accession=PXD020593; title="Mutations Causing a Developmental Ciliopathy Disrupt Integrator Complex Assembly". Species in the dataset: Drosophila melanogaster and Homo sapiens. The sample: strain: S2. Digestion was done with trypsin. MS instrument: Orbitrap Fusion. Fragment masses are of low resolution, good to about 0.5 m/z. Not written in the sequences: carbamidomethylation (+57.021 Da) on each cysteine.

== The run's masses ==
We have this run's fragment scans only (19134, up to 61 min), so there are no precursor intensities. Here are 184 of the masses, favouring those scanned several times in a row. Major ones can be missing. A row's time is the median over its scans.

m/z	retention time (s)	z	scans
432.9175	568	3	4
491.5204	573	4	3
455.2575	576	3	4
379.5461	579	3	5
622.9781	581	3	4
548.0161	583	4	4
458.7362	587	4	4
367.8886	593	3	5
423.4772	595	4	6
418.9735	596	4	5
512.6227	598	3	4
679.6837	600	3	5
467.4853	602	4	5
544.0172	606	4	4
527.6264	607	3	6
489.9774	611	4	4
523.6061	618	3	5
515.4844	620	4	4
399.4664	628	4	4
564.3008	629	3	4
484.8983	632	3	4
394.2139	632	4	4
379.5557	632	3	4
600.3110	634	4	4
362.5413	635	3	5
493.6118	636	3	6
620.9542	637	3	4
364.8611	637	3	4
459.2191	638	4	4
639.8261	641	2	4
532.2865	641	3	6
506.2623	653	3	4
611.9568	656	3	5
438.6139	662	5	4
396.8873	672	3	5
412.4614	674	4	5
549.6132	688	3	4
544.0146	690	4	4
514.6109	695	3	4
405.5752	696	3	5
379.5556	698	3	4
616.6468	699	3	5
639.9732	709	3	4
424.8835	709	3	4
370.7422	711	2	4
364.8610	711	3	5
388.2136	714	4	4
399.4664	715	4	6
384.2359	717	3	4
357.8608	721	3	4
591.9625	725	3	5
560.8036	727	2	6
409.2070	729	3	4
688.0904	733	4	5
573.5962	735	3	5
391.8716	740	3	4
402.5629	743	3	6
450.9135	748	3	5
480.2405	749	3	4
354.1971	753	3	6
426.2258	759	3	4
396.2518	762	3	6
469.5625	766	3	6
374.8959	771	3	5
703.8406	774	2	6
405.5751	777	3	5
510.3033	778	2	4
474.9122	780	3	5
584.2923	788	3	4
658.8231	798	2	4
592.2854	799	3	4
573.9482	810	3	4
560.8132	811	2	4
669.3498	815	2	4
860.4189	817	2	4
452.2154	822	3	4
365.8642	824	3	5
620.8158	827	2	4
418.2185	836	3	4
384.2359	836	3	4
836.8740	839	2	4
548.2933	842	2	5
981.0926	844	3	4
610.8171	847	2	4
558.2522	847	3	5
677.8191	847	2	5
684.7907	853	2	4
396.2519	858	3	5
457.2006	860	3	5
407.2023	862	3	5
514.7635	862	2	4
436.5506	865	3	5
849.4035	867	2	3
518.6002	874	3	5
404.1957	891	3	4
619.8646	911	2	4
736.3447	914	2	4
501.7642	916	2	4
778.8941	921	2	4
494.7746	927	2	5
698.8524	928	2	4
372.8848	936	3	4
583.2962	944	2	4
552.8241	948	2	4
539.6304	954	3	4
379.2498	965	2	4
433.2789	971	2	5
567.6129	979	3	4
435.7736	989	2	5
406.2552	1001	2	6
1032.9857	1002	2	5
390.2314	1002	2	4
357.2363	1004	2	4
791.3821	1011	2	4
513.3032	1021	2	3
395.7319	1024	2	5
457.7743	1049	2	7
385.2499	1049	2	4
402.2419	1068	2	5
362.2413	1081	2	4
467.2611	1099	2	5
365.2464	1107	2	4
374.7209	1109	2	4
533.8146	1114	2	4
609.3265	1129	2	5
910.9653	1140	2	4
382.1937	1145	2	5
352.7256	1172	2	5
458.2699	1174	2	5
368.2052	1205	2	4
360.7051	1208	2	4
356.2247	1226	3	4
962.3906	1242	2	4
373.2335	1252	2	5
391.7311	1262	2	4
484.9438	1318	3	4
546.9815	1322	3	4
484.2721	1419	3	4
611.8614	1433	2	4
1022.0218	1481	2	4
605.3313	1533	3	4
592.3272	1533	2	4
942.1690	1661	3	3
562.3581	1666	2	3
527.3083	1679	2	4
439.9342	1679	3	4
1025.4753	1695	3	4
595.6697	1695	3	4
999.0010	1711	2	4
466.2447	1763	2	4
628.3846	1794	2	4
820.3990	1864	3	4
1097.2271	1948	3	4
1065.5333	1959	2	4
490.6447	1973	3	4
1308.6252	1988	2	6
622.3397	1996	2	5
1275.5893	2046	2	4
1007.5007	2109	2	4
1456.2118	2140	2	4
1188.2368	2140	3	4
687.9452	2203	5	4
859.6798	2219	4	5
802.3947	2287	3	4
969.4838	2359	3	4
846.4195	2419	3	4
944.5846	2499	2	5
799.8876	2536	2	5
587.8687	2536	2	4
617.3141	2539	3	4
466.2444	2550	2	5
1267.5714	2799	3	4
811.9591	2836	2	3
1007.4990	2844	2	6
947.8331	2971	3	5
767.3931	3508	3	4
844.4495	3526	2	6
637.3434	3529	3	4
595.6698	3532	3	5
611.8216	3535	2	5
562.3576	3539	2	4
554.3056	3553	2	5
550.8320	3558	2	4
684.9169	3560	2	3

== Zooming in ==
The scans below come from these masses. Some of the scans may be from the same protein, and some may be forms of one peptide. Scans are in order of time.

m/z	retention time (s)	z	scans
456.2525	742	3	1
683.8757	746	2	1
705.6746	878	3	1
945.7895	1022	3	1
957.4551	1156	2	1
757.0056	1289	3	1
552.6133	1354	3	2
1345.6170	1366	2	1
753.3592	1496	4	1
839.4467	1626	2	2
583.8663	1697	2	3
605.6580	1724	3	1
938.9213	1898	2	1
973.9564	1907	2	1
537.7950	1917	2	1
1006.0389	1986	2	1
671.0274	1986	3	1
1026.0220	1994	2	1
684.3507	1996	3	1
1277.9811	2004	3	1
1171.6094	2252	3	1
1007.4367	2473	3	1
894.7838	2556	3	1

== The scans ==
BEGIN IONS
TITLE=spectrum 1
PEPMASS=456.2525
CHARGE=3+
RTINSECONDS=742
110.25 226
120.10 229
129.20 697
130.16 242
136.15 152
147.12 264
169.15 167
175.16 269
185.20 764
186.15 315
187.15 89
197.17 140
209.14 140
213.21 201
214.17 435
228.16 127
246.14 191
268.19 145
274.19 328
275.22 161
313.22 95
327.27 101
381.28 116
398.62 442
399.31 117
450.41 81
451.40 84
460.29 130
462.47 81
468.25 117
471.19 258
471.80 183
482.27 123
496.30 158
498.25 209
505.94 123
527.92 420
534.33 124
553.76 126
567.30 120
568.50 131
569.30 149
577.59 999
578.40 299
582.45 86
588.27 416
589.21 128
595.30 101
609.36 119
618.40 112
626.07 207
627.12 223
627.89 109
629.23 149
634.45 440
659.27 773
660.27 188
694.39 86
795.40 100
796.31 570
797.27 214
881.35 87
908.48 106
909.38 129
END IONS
Proposed sequence: IVSGTLHAGQEVR (confidence 99%)
Matched peaks:
- Imm-H, 110.25
- y1, 175.16
- a2, 185.20
- b2, 213.21
- y2, 274.19
- y7^2, 398.62
- parent-H2O^3, 450.41
- y9^2, 505.94
- y10^2, 534.33
- y11^2, 577.59
- y5, 588.27
- y5 M+1, 589.21
- y6, 659.27
- y6 M+1, 660.27
- y7, 796.31
- y7 M+1, 797.27
- y8, 909.38

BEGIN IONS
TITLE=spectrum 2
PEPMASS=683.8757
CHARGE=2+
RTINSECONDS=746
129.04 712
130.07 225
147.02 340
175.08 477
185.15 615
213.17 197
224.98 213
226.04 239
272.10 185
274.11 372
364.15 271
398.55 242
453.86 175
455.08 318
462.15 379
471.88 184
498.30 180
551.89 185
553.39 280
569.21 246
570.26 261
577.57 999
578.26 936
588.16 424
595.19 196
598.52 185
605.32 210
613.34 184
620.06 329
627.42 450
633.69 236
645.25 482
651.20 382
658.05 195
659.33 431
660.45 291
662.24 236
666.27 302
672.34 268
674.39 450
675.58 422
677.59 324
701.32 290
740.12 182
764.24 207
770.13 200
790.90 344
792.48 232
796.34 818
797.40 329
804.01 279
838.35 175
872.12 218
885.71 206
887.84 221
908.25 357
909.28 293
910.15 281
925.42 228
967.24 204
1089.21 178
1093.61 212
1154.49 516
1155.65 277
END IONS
The same neutral mass as scan 1, in a different charge state and at about the same time. Recurring here: scan 1's b2, y1, y2, y5, y6, y7 and y7^2.
Proposed sequence: IVSGTLHAGQEVR (confidence 99%)
Matched peaks:
- y1, 175.08
- a2, 185.15
- b2, 213.17
- a3, 272.10
- y2, 274.11
- y7^2, 398.55
- y8^2, 455.08
- y5-H2O, 570.26
- y11^2, 578.26
- y5, 588.16
- y12^2, 627.42
- y6, 659.33
- y7, 796.34
- y7 M+1, 797.40
- b11, 1093.61
- y11, 1154.49
- y11 M+1, 1155.65

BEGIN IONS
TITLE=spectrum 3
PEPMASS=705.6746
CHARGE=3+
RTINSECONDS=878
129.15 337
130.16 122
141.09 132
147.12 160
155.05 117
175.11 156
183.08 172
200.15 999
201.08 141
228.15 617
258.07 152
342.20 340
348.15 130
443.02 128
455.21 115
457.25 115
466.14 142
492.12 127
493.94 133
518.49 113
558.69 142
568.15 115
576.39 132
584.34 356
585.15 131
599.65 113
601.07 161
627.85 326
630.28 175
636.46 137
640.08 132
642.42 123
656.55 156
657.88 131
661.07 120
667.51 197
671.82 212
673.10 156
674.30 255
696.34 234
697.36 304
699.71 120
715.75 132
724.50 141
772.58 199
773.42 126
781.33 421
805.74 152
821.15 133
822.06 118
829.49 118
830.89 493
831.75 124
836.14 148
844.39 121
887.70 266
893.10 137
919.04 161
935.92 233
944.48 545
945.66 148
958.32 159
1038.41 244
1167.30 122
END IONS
Proposed sequence: NINLVNNSSNSHDSSLANSK (confidence 99%)
Matched peaks:
- y1-H2O, 129.15
- y1, 147.12
- a2, 200.15
- b2, 228.15
- b3, 342.20
- y3, 348.15
- b4, 455.21
- y18^3, 630.28
- y13^2, 667.51
- b13-H2O^2, 696.34
- parent-H2O^3, 699.71
- y14^2, 724.50
- y15^2, 781.33
- y16^2, 830.89
- y17^2, 887.70
- y18^2, 944.48
- y9, 958.32

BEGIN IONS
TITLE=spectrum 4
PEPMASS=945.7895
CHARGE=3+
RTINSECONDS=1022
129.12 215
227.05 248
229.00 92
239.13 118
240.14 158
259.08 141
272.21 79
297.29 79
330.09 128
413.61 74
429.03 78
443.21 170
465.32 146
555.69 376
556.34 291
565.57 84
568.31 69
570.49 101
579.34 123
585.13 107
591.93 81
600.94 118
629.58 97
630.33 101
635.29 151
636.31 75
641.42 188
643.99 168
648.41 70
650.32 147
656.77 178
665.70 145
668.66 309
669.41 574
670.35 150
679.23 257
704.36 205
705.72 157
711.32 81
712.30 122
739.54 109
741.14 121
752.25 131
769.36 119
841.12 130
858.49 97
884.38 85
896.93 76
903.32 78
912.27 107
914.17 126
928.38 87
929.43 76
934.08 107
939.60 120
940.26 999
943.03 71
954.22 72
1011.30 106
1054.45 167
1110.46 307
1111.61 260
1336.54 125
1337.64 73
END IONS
Proposed sequence: QKDEEVEAVEEAAAPEPEDQPTPAKK (confidence 99%)
Matched peaks:
- b2^2 or y1-H2O, 129.12
- a2, 229.00
- b2-H2O, 239.13
- b2-NH3, 240.14
- y4, 443.21
- b8^2, 465.32
- y10^2, 555.69
- b10^2, 579.34
- b5, 630.33
- y6, 641.42
- b11^2, 643.99
- y12^2, 668.66
- b12^2, 679.23
- y13^2, 704.36
- b13-H2O^2, 705.72
- b6-H2O, 711.32
- b6-NH3, 712.30
- y7, 769.36
- b7, 858.49
- y8, 884.38
- b8-NH3 or b17^2, 912.27
- y18^2, 954.22
- b9-NH3, 1011.30
- y20^2, 1054.45
- y10, 1110.46
- y10 M+1, 1111.61
- y12, 1336.54
- y12 M+1, 1337.64

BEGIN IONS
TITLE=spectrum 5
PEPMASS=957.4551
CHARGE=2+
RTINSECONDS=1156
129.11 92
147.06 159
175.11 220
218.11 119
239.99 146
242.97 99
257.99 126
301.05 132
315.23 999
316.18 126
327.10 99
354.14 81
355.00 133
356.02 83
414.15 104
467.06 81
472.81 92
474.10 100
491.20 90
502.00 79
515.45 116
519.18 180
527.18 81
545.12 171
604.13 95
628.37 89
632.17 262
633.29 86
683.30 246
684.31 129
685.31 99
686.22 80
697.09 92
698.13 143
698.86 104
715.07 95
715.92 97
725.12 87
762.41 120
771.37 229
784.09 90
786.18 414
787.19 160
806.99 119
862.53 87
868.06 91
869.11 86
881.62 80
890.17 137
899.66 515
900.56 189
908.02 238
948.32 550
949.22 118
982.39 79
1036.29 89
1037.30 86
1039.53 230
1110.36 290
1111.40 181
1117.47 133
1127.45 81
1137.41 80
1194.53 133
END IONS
Proposed sequence: [+42.0106]-MEQNSTAAGNANPATVPAK (confidence 99%)
Matched peaks:
- y1-H2O, 129.11
- y1, 147.06
- y2, 218.11
- y3, 315.23
- y4 or b3-NH3, 414.15
- b4-H2O, 527.18
- b4, 545.12
- a5, 604.13
- b5, 632.17
- b5 M+1, 633.29
- y7, 683.30
- y7 M+1, 684.31
- b7-H2O, 786.18
- parent-H2O^2, 948.32
- y10, 982.39
- y11, 1039.53
- b11, 1117.47

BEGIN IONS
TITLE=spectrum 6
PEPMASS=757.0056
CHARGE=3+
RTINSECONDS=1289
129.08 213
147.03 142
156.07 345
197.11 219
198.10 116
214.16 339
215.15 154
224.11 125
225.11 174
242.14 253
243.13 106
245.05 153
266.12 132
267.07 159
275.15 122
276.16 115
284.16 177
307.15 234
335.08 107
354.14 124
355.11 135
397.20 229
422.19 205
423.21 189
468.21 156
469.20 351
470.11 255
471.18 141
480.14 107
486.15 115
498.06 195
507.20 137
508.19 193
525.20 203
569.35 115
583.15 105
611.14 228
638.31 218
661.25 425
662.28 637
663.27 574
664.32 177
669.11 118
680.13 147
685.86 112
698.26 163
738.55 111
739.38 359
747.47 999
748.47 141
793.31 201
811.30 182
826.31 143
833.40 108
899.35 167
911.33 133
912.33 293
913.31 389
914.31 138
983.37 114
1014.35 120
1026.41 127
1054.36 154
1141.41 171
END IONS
Proposed sequence: no reliable match

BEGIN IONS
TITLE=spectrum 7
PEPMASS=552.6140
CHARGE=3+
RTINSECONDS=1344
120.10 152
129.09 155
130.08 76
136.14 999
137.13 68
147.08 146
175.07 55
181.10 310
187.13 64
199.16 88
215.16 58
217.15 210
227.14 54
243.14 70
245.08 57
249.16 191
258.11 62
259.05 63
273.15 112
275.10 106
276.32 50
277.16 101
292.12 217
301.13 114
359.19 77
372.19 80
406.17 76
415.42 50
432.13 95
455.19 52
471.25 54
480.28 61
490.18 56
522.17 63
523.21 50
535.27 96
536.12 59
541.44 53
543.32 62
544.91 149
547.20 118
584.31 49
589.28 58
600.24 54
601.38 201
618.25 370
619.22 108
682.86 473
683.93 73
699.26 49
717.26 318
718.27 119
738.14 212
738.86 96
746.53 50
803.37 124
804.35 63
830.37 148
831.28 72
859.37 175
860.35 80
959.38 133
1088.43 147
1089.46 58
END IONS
Proposed sequence: YQYLEELVADREK (confidence 99%)
Matched peaks:
- y1-H2O, 129.09
- Imm-Y, 136.14
- y1, 147.08
- y2-H2O, 258.11
- y2-NH3, 259.05
- b2-NH3, 275.10
- b2, 292.12
- y6^2, 359.19
- y3, 432.13
- b3, 455.19
- y8-H2O^2, 471.25
- y8^2, 480.28
- y9^2, 544.91
- y4, 547.20
- y5-H2O, 600.24
- y10^2, 601.38
- y5, 618.25
- y5 M+1, 619.22
- y11^2, 682.86
- y6-H2O, 699.26
- y6, 717.26
- y6 M+1, 718.27
- y7, 830.37
- y7 M+1, 831.28
- y8, 959.38
- y9, 1088.43
- y9 M+1, 1089.46

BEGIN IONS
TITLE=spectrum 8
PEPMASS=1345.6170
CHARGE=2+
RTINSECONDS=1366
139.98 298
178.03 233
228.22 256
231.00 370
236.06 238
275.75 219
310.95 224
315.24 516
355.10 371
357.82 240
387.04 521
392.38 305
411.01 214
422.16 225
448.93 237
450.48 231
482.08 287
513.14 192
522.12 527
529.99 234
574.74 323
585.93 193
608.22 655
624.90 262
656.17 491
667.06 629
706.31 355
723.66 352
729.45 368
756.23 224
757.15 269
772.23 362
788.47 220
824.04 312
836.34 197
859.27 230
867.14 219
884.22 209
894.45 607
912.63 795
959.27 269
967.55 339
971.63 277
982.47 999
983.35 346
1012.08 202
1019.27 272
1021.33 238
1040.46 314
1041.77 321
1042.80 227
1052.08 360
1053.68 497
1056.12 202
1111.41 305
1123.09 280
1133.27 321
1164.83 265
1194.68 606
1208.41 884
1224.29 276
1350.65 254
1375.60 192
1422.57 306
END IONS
Proposed sequence: [-17.0265]-QKDEEVEAVEEAAAPEPEDQPTPAK (confidence 90%)
Matched peaks:
- y3, 315.24
- b3, 355.10
- y5, 513.14
- b13^2, 706.31
- y7, 756.23
- y9, 982.47
- y9 M+1, 983.35
- y10, 1111.41
- y13, 1350.65

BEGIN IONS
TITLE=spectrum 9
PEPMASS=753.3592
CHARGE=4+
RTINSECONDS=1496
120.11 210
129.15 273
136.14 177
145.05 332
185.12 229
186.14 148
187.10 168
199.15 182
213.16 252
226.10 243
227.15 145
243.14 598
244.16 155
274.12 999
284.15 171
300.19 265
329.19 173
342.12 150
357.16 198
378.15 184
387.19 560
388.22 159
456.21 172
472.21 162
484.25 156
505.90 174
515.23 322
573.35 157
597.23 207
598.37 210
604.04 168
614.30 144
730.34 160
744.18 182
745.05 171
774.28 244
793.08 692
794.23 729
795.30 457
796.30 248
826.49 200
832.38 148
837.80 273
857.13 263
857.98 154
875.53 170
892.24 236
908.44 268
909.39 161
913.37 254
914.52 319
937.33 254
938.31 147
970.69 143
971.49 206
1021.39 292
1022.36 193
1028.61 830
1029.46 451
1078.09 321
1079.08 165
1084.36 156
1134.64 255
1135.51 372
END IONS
Proposed sequence: SGELINQNVDLDKPGFAQFYCVHCAK (confidence 99%)
Matched peaks:
- Imm-F, 120.11
- Imm-Y, 136.14
- b2, 145.05
- b3, 274.12
- y3, 378.15
- b4, 387.19
- b4 M+1, 388.22
- y4, 515.23
- b6-NH3 or y5-NH3, 597.23
- y5 or b6, 614.30
- y6, 774.28
- y13^2, 793.08
- y14^2, 857.13
- y23^3, 913.37
- y15^2, 914.52
- y7, 937.33
- y7 M+1, 938.31
- y17^2, 1028.61
- y18^2, 1078.09
- y8, 1084.36
- y19^2, 1135.51

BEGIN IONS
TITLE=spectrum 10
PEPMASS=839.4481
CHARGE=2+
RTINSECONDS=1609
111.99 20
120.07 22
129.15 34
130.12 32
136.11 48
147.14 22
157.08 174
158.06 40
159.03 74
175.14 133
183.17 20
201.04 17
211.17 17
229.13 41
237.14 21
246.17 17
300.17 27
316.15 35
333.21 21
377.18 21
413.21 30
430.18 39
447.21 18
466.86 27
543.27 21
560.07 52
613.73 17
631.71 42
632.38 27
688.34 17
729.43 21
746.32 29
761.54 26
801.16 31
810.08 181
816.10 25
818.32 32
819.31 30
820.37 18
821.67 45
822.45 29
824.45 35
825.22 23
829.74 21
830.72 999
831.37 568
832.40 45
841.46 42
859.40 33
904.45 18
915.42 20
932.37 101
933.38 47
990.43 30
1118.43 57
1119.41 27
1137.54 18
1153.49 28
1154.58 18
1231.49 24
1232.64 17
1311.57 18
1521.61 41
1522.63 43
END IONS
Proposed sequence: RPLSAYMLWLNSAR (confidence 99%)
Matched peaks:
- a1, 129.15
- Imm-Y, 136.11
- y1-H2O, 157.08
- Imm-W, 159.03
- y1, 175.14
- y2-NH3, 229.13
- b2-NH3, 237.14
- y2, 246.17
- y3-NH3, 316.15
- y3, 333.21
- y4, 447.21
- y5-NH3, 543.27
- y5, 560.07
- b6, 688.34
- y6, 746.32
- y13^2, 761.54
- b7-H2O, 801.16
- parent-H2O^2, 830.72
- parent-NH3^2, 831.37
- y7-H2O, 841.46
- y7, 859.40
- b8-NH3, 915.42
- b8, 932.37
- b8 M+1, 933.38
- y8, 990.43
- b9, 1118.43
- b9 M+1, 1119.41
- y9, 1153.49
- y9 M+1, 1154.58
- b10, 1231.49
- b10 M+1, 1232.64
- y13, 1521.61
- y13 M+1, 1522.63

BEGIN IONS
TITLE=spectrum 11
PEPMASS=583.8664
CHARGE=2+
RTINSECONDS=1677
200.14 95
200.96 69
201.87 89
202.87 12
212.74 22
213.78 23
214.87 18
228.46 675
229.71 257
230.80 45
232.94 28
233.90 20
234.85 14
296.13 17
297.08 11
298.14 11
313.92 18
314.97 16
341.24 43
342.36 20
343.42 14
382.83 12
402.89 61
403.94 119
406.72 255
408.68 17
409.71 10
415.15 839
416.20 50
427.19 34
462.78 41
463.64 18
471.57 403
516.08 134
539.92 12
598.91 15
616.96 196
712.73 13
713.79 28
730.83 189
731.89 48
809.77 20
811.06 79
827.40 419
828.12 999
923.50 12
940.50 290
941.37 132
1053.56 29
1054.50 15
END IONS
Proposed sequence: LAELLLRNPK (confidence 65%); or LLLPNTLGLGR (confidence 10%)
Matched peaks under the best match:
- y3-NH3, 341.24
- b4, 427.19
- b7, 809.77
- y9, 1053.56
- y9 M+1, 1054.50

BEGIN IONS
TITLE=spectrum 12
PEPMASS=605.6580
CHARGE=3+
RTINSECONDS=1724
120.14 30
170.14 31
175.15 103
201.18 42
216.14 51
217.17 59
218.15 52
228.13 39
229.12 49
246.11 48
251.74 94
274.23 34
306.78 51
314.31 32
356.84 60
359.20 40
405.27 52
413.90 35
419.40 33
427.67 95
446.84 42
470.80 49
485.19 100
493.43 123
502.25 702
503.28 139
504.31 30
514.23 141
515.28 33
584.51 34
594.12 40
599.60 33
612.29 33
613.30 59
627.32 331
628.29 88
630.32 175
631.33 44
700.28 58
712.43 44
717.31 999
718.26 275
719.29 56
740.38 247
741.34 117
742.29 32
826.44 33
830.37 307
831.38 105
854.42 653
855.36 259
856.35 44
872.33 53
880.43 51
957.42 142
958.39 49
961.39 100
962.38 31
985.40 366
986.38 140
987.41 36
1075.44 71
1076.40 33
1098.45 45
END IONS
Proposed sequence: LREDLINMLSQPMVR (confidence 99%)
Matched peaks:
- y1, 175.15
- y4^2, 251.74
- y2, 274.23
- b5^2, 314.31
- y6^2, 359.20
- y3, 405.27
- b7^2, 427.67
- y4-NH3, 485.19
- b8^2, 493.43
- y4, 502.25
- y4 M+1, 503.28
- b4, 514.23
- b4 M+1, 515.28
- y5-H2O, 612.29
- y5-NH3, 613.30
- b5, 627.32
- b5 M+1, 628.29
- y5, 630.32
- y5 M+1, 631.33
- a6, 712.43
- y6, 717.31
- y6 M+1, 718.26
- b6, 740.38
- b6 M+1, 741.34
- y7, 830.37
- y7 M+1, 831.38
- b7, 854.42
- b7 M+1, 855.36
- a8, 957.42
- y8, 961.39
- y8 M+1, 962.38
- b8, 985.40
- b8 M+1, 986.38
- y9, 1075.44
- y9 M+1, 1076.40
- b9, 1098.45

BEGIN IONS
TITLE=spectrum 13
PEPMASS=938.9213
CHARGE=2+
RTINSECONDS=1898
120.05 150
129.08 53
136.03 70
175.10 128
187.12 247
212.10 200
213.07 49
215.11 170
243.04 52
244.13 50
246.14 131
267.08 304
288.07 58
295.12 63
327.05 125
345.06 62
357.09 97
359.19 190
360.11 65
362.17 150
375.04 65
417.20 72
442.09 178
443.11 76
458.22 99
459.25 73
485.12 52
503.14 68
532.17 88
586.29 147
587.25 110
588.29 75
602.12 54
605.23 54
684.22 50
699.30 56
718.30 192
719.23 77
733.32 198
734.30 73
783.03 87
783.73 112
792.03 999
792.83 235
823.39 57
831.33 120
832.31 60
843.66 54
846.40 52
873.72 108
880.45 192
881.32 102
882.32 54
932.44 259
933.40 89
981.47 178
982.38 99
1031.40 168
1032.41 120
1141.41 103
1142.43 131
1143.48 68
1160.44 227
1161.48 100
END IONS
Proposed sequence: MYPNDDCTFFQVLAR (confidence 99%)
Matched peaks:
- Imm-F, 120.05
- Imm-Y, 136.03
- y1, 175.10
- y2, 246.14
- a2, 267.08
- b2, 295.12
- y3, 359.19
- y3 M+1, 360.11
- y4, 458.22
- y5, 586.29
- b6-H2O, 718.30
- y6, 733.32
- y6 M+1, 734.30
- y13^2, 792.03
- y7, 880.45
- y7 M+1, 881.32
- y8, 981.47
- y8 M+1, 982.38
- y9, 1141.41

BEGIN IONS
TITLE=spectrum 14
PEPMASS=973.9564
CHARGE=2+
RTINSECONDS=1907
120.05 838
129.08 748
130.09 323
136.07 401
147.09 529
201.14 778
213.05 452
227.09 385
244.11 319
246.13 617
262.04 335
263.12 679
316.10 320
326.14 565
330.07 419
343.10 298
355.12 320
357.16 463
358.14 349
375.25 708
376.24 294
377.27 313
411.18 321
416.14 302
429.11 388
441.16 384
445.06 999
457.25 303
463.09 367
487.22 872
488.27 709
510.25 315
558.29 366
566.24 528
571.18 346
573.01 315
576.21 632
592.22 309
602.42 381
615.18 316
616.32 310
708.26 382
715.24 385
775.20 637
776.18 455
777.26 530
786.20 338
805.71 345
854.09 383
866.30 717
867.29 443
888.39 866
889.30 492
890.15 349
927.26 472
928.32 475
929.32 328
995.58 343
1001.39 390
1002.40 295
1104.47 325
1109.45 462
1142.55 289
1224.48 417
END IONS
Proposed sequence: EAFDLFDNEGTGYIEVK (confidence 99%)
Matched peaks:
- Imm-F, 120.05
- y1-H2O, 129.08
- Imm-Y, 136.07
- y1, 147.09
- b2, 201.14
- y2, 246.13
- b3-H2O, 330.07
- y3, 375.25
- b4, 463.09
- y4, 488.27
- b5, 576.21
- y6, 708.26
- y8, 866.30
- y8 M+1, 867.29
- y9, 995.58
- y10, 1109.45
- y11, 1224.48

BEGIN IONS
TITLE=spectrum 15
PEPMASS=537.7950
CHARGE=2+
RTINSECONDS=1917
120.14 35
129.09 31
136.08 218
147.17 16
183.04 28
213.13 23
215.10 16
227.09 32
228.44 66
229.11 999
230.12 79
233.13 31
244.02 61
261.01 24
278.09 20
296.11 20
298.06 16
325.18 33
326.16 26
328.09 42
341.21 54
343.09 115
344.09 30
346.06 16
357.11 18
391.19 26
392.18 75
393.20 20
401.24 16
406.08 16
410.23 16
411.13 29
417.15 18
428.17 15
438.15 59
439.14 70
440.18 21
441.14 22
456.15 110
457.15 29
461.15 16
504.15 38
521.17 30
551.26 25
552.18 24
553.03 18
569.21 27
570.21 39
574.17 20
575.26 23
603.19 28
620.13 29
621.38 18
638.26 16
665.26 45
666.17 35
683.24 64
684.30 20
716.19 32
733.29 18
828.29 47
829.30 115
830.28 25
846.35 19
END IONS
Proposed sequence: QDVLINYPL (confidence 99%)
Matched peaks:
- Imm-Y, 136.08
- b2-NH3, 227.09
- y2, 229.11
- b2, 244.02
- b3-H2O, 325.18
- b3, 343.09
- y3, 392.18
- y3 M+1, 393.20
- b4-H2O, 438.15
- b4-NH3, 439.14
- b4-NH3 M+1, 440.18
- b4, 456.15
- b4 M+1, 457.15
- b5-H2O, 551.26
- b5, 569.21
- b6-H2O, 665.26
- b6, 683.24
- b6 M+1, 684.30
- b7-H2O, 828.29
- b7-NH3, 829.30
- b7-NH3 M+1, 830.28
- b7, 846.35

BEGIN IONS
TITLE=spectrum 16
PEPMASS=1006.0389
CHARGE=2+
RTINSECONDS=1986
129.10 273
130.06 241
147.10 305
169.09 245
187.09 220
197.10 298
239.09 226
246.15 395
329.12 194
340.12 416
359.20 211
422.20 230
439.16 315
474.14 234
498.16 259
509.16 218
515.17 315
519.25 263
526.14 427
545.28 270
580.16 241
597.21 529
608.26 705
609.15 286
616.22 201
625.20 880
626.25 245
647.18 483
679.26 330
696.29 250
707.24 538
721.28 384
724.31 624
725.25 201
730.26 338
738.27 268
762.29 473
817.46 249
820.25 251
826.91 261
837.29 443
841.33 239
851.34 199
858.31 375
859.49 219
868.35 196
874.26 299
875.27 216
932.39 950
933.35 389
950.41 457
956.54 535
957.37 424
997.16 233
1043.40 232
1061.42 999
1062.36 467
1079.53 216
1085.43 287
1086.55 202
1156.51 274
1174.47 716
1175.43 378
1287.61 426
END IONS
Proposed sequence: VPAGNWVLIEGIDQCIVK (confidence 99%)
Matched peaks:
- y1-H2O, 129.10
- y1, 147.10
- a2, 169.09
- b2, 197.10
- y2, 246.15
- y3, 359.20
- b5-NH3, 422.20
- b5, 439.16
- y4, 519.25
- a6, 597.21
- b6-NH3, 608.26
- b6-NH3 M+1, 609.15
- b6, 625.20
- b6 M+1, 626.25
- y5, 647.18
- a7, 696.29
- b7-NH3, 707.24
- b7, 724.31
- b7 M+1, 725.25
- y6, 762.29
- b8-NH3, 820.25
- b8, 837.29
- y8, 932.39
- y8 M+1, 933.35
- b9, 950.41
- y17^2, 956.54
- parent-H2O^2, 997.16
- y9-H2O, 1043.40
- y9, 1061.42
- y9 M+1, 1062.36
- b10, 1079.53
- y10-H2O, 1156.51
- y10, 1174.47
- y10 M+1, 1175.43
- y11, 1287.61

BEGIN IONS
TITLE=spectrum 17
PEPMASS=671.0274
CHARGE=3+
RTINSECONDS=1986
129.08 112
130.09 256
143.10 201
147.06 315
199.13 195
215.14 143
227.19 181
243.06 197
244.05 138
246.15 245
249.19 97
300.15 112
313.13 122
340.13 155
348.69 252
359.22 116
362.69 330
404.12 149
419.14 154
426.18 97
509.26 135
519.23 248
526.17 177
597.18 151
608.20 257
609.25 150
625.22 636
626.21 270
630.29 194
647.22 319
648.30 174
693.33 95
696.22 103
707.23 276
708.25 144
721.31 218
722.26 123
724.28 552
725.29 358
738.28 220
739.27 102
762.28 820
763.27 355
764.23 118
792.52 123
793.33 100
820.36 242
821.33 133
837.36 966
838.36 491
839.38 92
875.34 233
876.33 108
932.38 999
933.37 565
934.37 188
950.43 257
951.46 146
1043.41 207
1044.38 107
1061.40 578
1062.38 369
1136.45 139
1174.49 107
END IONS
The same neutral mass as scan 16, in a different charge state and at about the same time. The peaks in common include scan 16's y2, y3, y4, y5, y6, y8, y9 and y10.
Proposed sequence: VPAGNWVLIEGIDQCIVK (confidence 99%)
Matched peaks:
- y1, 147.06
- y2, 246.15
- y3, 359.22
- b7^2, 362.69
- y4, 519.23
- a6, 597.18
- b6-NH3, 608.20
- b6 or b12^2, 625.22
- y5, 647.22
- y5 M+1, 648.30
- b7-NH3, 707.23
- b7-NH3 M+1, 708.25
- b7, 724.28
- y6, 762.28
- y6 M+1, 763.27
- b8-NH3, 820.36
- b8-NH3 M+1, 821.33
- b8, 837.36
- b8 M+1, 838.36
- y7, 875.34
- y7 M+1, 876.33
- y8, 932.38
- y8 M+1, 933.37
- b9, 950.43
- b9 M+1, 951.46
- y9-H2O, 1043.41
- y9-H2O M+1, 1044.38
- y9, 1061.40
- y9 M+1, 1062.38
- b11, 1136.45
- y10, 1174.49

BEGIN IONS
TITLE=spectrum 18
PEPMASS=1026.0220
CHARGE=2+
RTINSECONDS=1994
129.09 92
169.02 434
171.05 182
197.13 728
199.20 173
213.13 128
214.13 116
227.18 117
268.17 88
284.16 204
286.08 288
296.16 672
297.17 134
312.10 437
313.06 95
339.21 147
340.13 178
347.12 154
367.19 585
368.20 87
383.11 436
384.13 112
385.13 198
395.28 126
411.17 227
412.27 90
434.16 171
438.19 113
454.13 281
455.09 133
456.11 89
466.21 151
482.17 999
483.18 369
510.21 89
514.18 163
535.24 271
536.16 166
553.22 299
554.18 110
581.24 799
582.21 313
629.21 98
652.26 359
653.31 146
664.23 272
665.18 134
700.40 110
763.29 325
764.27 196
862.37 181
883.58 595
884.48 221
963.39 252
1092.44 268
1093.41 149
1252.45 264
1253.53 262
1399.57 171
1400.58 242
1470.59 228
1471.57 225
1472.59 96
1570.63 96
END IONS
Proposed sequence: VADPVVAFCETVVETSSLK (confidence 99%)
Matched peaks:
- y1-H2O, 129.09
- b2, 171.05
- b3, 286.08
- y3, 347.12
- b4, 383.11
- b4 M+1, 384.13
- y4, 434.16
- a5, 454.13
- b5, 482.17
- b5 M+1, 483.18
- y5, 535.24
- a6, 553.22
- b6, 581.24
- b6 M+1, 582.21
- b7, 652.26
- b7 M+1, 653.31
- y6, 664.23
- y6 M+1, 665.18
- y12^2, 700.40
- y7, 763.29
- y7 M+1, 764.27
- y8, 862.37
- y16^2, 883.58
- y9, 963.39
- y10, 1092.44
- y10 M+1, 1093.41
- y11, 1252.45
- y11 M+1, 1253.53
- y12, 1399.57
- y13, 1470.59
- y13 M+1, 1471.57

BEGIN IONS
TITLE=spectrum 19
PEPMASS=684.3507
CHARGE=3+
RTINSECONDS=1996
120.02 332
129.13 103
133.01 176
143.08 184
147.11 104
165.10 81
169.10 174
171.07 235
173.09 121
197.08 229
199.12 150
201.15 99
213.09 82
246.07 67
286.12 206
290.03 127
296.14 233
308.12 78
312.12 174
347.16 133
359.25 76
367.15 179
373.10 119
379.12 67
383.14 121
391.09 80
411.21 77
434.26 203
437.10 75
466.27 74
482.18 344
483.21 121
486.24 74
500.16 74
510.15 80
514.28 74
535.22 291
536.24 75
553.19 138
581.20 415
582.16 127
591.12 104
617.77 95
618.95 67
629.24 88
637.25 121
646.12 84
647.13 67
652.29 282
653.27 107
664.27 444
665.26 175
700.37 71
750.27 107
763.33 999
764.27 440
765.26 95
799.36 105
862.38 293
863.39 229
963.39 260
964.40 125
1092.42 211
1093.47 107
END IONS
Same neutral mass as scan 18, at another charge and at about the same time. Shared peaks include scan 18's y4, y5, y6, y7, y8, y9, y10 and y12^2.
Proposed sequence: VADPVVAFCETVVETSSLK (confidence 99%)
Matched peaks:
- Imm-F, 120.02
- a2, 143.08
- y1, 147.11
- b2, 171.07
- b3, 286.12
- y3, 347.16
- b4, 383.14
- y4, 434.26
- b5 or y9^2, 482.18
- y5, 535.22
- y5 M+1, 536.24
- b6, 581.20
- b6 M+1, 582.16
- y11-H2O^2, 617.77
- b7, 652.29
- b7 M+1, 653.27
- y6, 664.27
- y6 M+1, 665.26
- y12^2, 700.37
- y7, 763.33
- y7 M+1, 764.27
- b8, 799.36
- y8, 862.38
- y9, 963.39
- y9 M+1, 964.40
- y10, 1092.42
- y10 M+1, 1093.47

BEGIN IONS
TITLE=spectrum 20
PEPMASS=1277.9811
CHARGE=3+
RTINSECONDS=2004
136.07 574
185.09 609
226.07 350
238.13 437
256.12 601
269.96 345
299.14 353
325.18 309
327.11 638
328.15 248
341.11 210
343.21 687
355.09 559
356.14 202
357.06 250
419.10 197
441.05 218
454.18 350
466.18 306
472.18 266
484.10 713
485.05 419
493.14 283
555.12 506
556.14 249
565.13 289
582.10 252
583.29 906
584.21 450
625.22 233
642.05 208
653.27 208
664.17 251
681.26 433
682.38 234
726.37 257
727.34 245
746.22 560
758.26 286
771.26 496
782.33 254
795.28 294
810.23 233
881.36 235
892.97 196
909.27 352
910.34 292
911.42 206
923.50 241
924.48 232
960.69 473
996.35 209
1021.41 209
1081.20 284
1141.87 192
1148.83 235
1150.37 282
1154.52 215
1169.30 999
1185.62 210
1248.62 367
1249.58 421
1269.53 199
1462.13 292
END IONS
Proposed sequence: YYPSAVEVYGPDVETIVQEEDAQPLDKPLIEPVK via the M+1 peak (confidence 85%)
Matched peaks:
- Imm-Y, 136.07
- a2, 299.14
- y3-H2O, 325.18
- b2, 327.11
- y3, 343.21
- y4, 472.18
- b4-H2O, 493.14
- b5-NH3 or b10^2, 565.13
- b5, 582.10
- a6, 653.27
- b6, 681.26
- b6 M+1, 682.38
- b7, 810.23
- a8, 881.36
- b8, 909.27
- y8, 923.50
- y19^2, 1081.20
- y11, 1248.62
- y26^2, 1462.13

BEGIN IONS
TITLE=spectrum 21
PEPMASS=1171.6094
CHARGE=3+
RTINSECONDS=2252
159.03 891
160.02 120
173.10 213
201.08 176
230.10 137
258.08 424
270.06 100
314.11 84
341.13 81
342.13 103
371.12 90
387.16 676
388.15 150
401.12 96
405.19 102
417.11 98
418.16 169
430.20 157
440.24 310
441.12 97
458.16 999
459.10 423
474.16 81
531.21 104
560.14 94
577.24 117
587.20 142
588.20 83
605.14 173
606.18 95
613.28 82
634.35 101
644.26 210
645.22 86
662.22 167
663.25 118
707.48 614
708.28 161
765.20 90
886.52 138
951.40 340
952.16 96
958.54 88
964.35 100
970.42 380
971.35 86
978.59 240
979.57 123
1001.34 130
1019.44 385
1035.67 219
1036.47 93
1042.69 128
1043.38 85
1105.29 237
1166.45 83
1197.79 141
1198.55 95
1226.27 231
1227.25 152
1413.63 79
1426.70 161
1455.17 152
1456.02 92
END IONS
Proposed sequence: SIWAFGPDSTGPNILVDDTLPSEVDKNLLTAVK (confidence 99%)
Matched peaks:
- Imm-W, 159.03
- a2, 173.10
- b2, 201.08
- b3, 387.16
- b3 M+1, 388.15
- y4-NH3, 401.12
- y4, 418.16
- a4, 430.20
- b4-H2O, 440.24
- b4-H2O M+1, 441.12
- b4, 458.16
- b4 M+1, 459.10
- y5, 531.21
- a5, 577.24
- b5-H2O, 587.20
- b5, 605.14
- y6 or b6-H2O, 644.26
- b6, 662.22
- y13^2, 707.48
- y8, 886.52
- y27^3, 951.40
- y28^3, 970.42
- y29^3, 1019.44
- y19^2, 1035.67
- y22^2, 1197.79
- y23^2, 1226.27
- y13, 1413.63
- y28^2, 1455.17

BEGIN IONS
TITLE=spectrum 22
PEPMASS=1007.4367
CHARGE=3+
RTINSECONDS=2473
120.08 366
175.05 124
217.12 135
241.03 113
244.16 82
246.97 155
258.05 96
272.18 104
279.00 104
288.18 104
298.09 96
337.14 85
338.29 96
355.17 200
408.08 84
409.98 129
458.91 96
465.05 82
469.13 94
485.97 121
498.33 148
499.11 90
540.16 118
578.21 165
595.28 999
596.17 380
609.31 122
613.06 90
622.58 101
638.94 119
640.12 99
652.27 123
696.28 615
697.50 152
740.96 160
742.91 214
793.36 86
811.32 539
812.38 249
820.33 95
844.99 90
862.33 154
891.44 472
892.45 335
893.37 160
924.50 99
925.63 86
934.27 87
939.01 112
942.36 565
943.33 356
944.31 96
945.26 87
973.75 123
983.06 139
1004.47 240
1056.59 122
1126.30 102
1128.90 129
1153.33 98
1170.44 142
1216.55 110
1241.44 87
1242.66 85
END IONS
Proposed sequence: EQDMQETTYDMEFMADLMDTPPLIR (confidence 99%)
Matched peaks:
- Imm-F, 120.08
- y1, 175.05
- b2, 258.05
- y2, 288.18
- y5^2, 298.09
- b4-H2O, 485.97
- y4, 498.33
- y5-NH3, 578.21
- y5, 595.28
- y5 M+1, 596.17
- y6, 696.28
- y7-H2O, 793.36
- y7, 811.32
- y7 M+1, 812.38
- b7, 862.33
- y8, 942.36
- y8 M+1, 943.33
- b9, 1126.30
- y10, 1170.44
- y11, 1241.44

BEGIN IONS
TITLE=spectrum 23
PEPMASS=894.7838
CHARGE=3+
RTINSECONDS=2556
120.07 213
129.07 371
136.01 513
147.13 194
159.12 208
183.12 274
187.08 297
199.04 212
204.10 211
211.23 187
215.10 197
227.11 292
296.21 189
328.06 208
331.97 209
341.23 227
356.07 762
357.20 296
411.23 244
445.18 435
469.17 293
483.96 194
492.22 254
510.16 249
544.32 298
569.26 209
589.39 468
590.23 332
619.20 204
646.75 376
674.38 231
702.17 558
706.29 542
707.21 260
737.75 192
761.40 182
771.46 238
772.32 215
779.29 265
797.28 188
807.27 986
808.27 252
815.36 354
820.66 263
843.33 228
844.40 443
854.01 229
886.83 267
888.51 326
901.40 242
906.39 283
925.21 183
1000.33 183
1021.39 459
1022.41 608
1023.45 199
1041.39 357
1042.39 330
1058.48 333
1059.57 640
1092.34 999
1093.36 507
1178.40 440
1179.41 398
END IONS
Proposed sequence: LDGSSEIIYEALISVADVTSDQSAAK (confidence 90%)
Matched peaks:
- y1-H2O, 129.07
- Imm-Y, 136.01
- y1, 147.13
- y6, 619.20
- b7, 702.17
- y7, 706.29
- y7 M+1, 707.21
- b8-H2O, 797.28
- y8, 807.27
- y8 M+1, 808.27
- b8, 815.36
- y9, 906.39
- y10, 1021.39
- y11, 1092.34
- y11 M+1, 1093.36
- b11, 1178.40
- b11 M+1, 1179.41

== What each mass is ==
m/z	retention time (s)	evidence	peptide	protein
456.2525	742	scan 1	IVSGTLHAGQEVR	116 kDa U5 small nuclear ribonucleoprotein component (Q9VAX8)
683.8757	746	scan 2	IVSGTLHAGQEVR	116 kDa U5 small nuclear ribonucleoprotein component (Q9VAX8)
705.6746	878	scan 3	NINLVNNSSNSHDSSLANSK	Set1
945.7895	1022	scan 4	QKDEEVEAVEEAAAPEPEDQPTPAKK	nop5
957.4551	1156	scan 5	[+42.0106]-MEQNSTAAGNANPATVPAK	RE19335p (Q8SXJ8)
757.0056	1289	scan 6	unknown	-
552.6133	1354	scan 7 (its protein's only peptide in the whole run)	YQYLEELVADREK	REPTOR-BP (rests on one peptide)
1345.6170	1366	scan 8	[-17.0265]-QKDEEVEAVEEAAAPEPEDQPTPAK	nop5
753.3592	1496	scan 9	SGELINQNVDLDKPGFAQFYCVHCAK	CG3224
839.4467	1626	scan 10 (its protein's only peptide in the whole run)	RPLSAYMLWLNSAR	HmgD (rests on one peptide)
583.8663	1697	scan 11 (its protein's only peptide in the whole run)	LAELLLRNPK (uncertain)	KIDINS220, if the peptide is right (rests on one peptide)
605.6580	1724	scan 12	LREDLINMLSQPMVR	Sgt
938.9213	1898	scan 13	MYPNDDCTFFQVLAR	116 kDa U5 small nuclear ribonucleoprotein component (Q9VAX8)
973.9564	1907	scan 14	EAFDLFDNEGTGYIEVK	RE19335p (Q8SXJ8)
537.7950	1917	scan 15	QDVLINYPL	116 kDa U5 small nuclear ribonucleoprotein component (Q9VAX8)
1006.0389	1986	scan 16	VPAGNWVLIEGIDQCIVK	116 kDa U5 small nuclear ribonucleoprotein component (Q9VAX8)
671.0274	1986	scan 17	VPAGNWVLIEGIDQCIVK	116 kDa U5 small nuclear ribonucleoprotein component (Q9VAX8)
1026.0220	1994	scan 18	VADPVVAFCETVVETSSLK	116 kDa U5 small nuclear ribonucleoprotein component (Q9VAX8)
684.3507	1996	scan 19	VADPVVAFCETVVETSSLK	116 kDa U5 small nuclear ribonucleoprotein component (Q9VAX8)
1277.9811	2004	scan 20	YYPSAVEVYGPDVETIVQEEDAQPLDKPLIEPVK via the M+1 peak	116 kDa U5 small nuclear ribonucleoprotein component (Q9VAX8)
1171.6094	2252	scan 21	SIWAFGPDSTGPNILVDDTLPSEVDKNLLTAVK	116 kDa U5 small nuclear ribonucleoprotein component (Q9VAX8)
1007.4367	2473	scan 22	EQDMQETTYDMEFMADLMDTPPLIR	116 kDa U5 small nuclear ribonucleoprotein component (Q9VAX8)
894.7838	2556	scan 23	LDGSSEIIYEALISVADVTSDQSAAK	Regulatory protein zeste (A0A0B4KFV4)

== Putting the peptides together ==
- Scans 1, 2, 13, 15, 16, 17, 18, 19, 20, 21 and 22: 8 peptides of 116 kDa U5 small nuclear ribonucleoprotein component (Dmel\CG4849, Q9VAX8). These scans cover residues 67-100, 108-132, 484-511, 547-564, 658-676, 734-766 and 967-975 of its 975 residues.
- Scans 4 and 8: 2 peptides of Nucleolar protein 58 (nop5, Q9VM69). These scans cover residues 478-503 of its 511 residues.
- Scans 5 and 14: 2 peptides of RE19335p (CG17493, Q8SXJ8). These scans cover residues 94-112 and 138-154 of its 275 residues.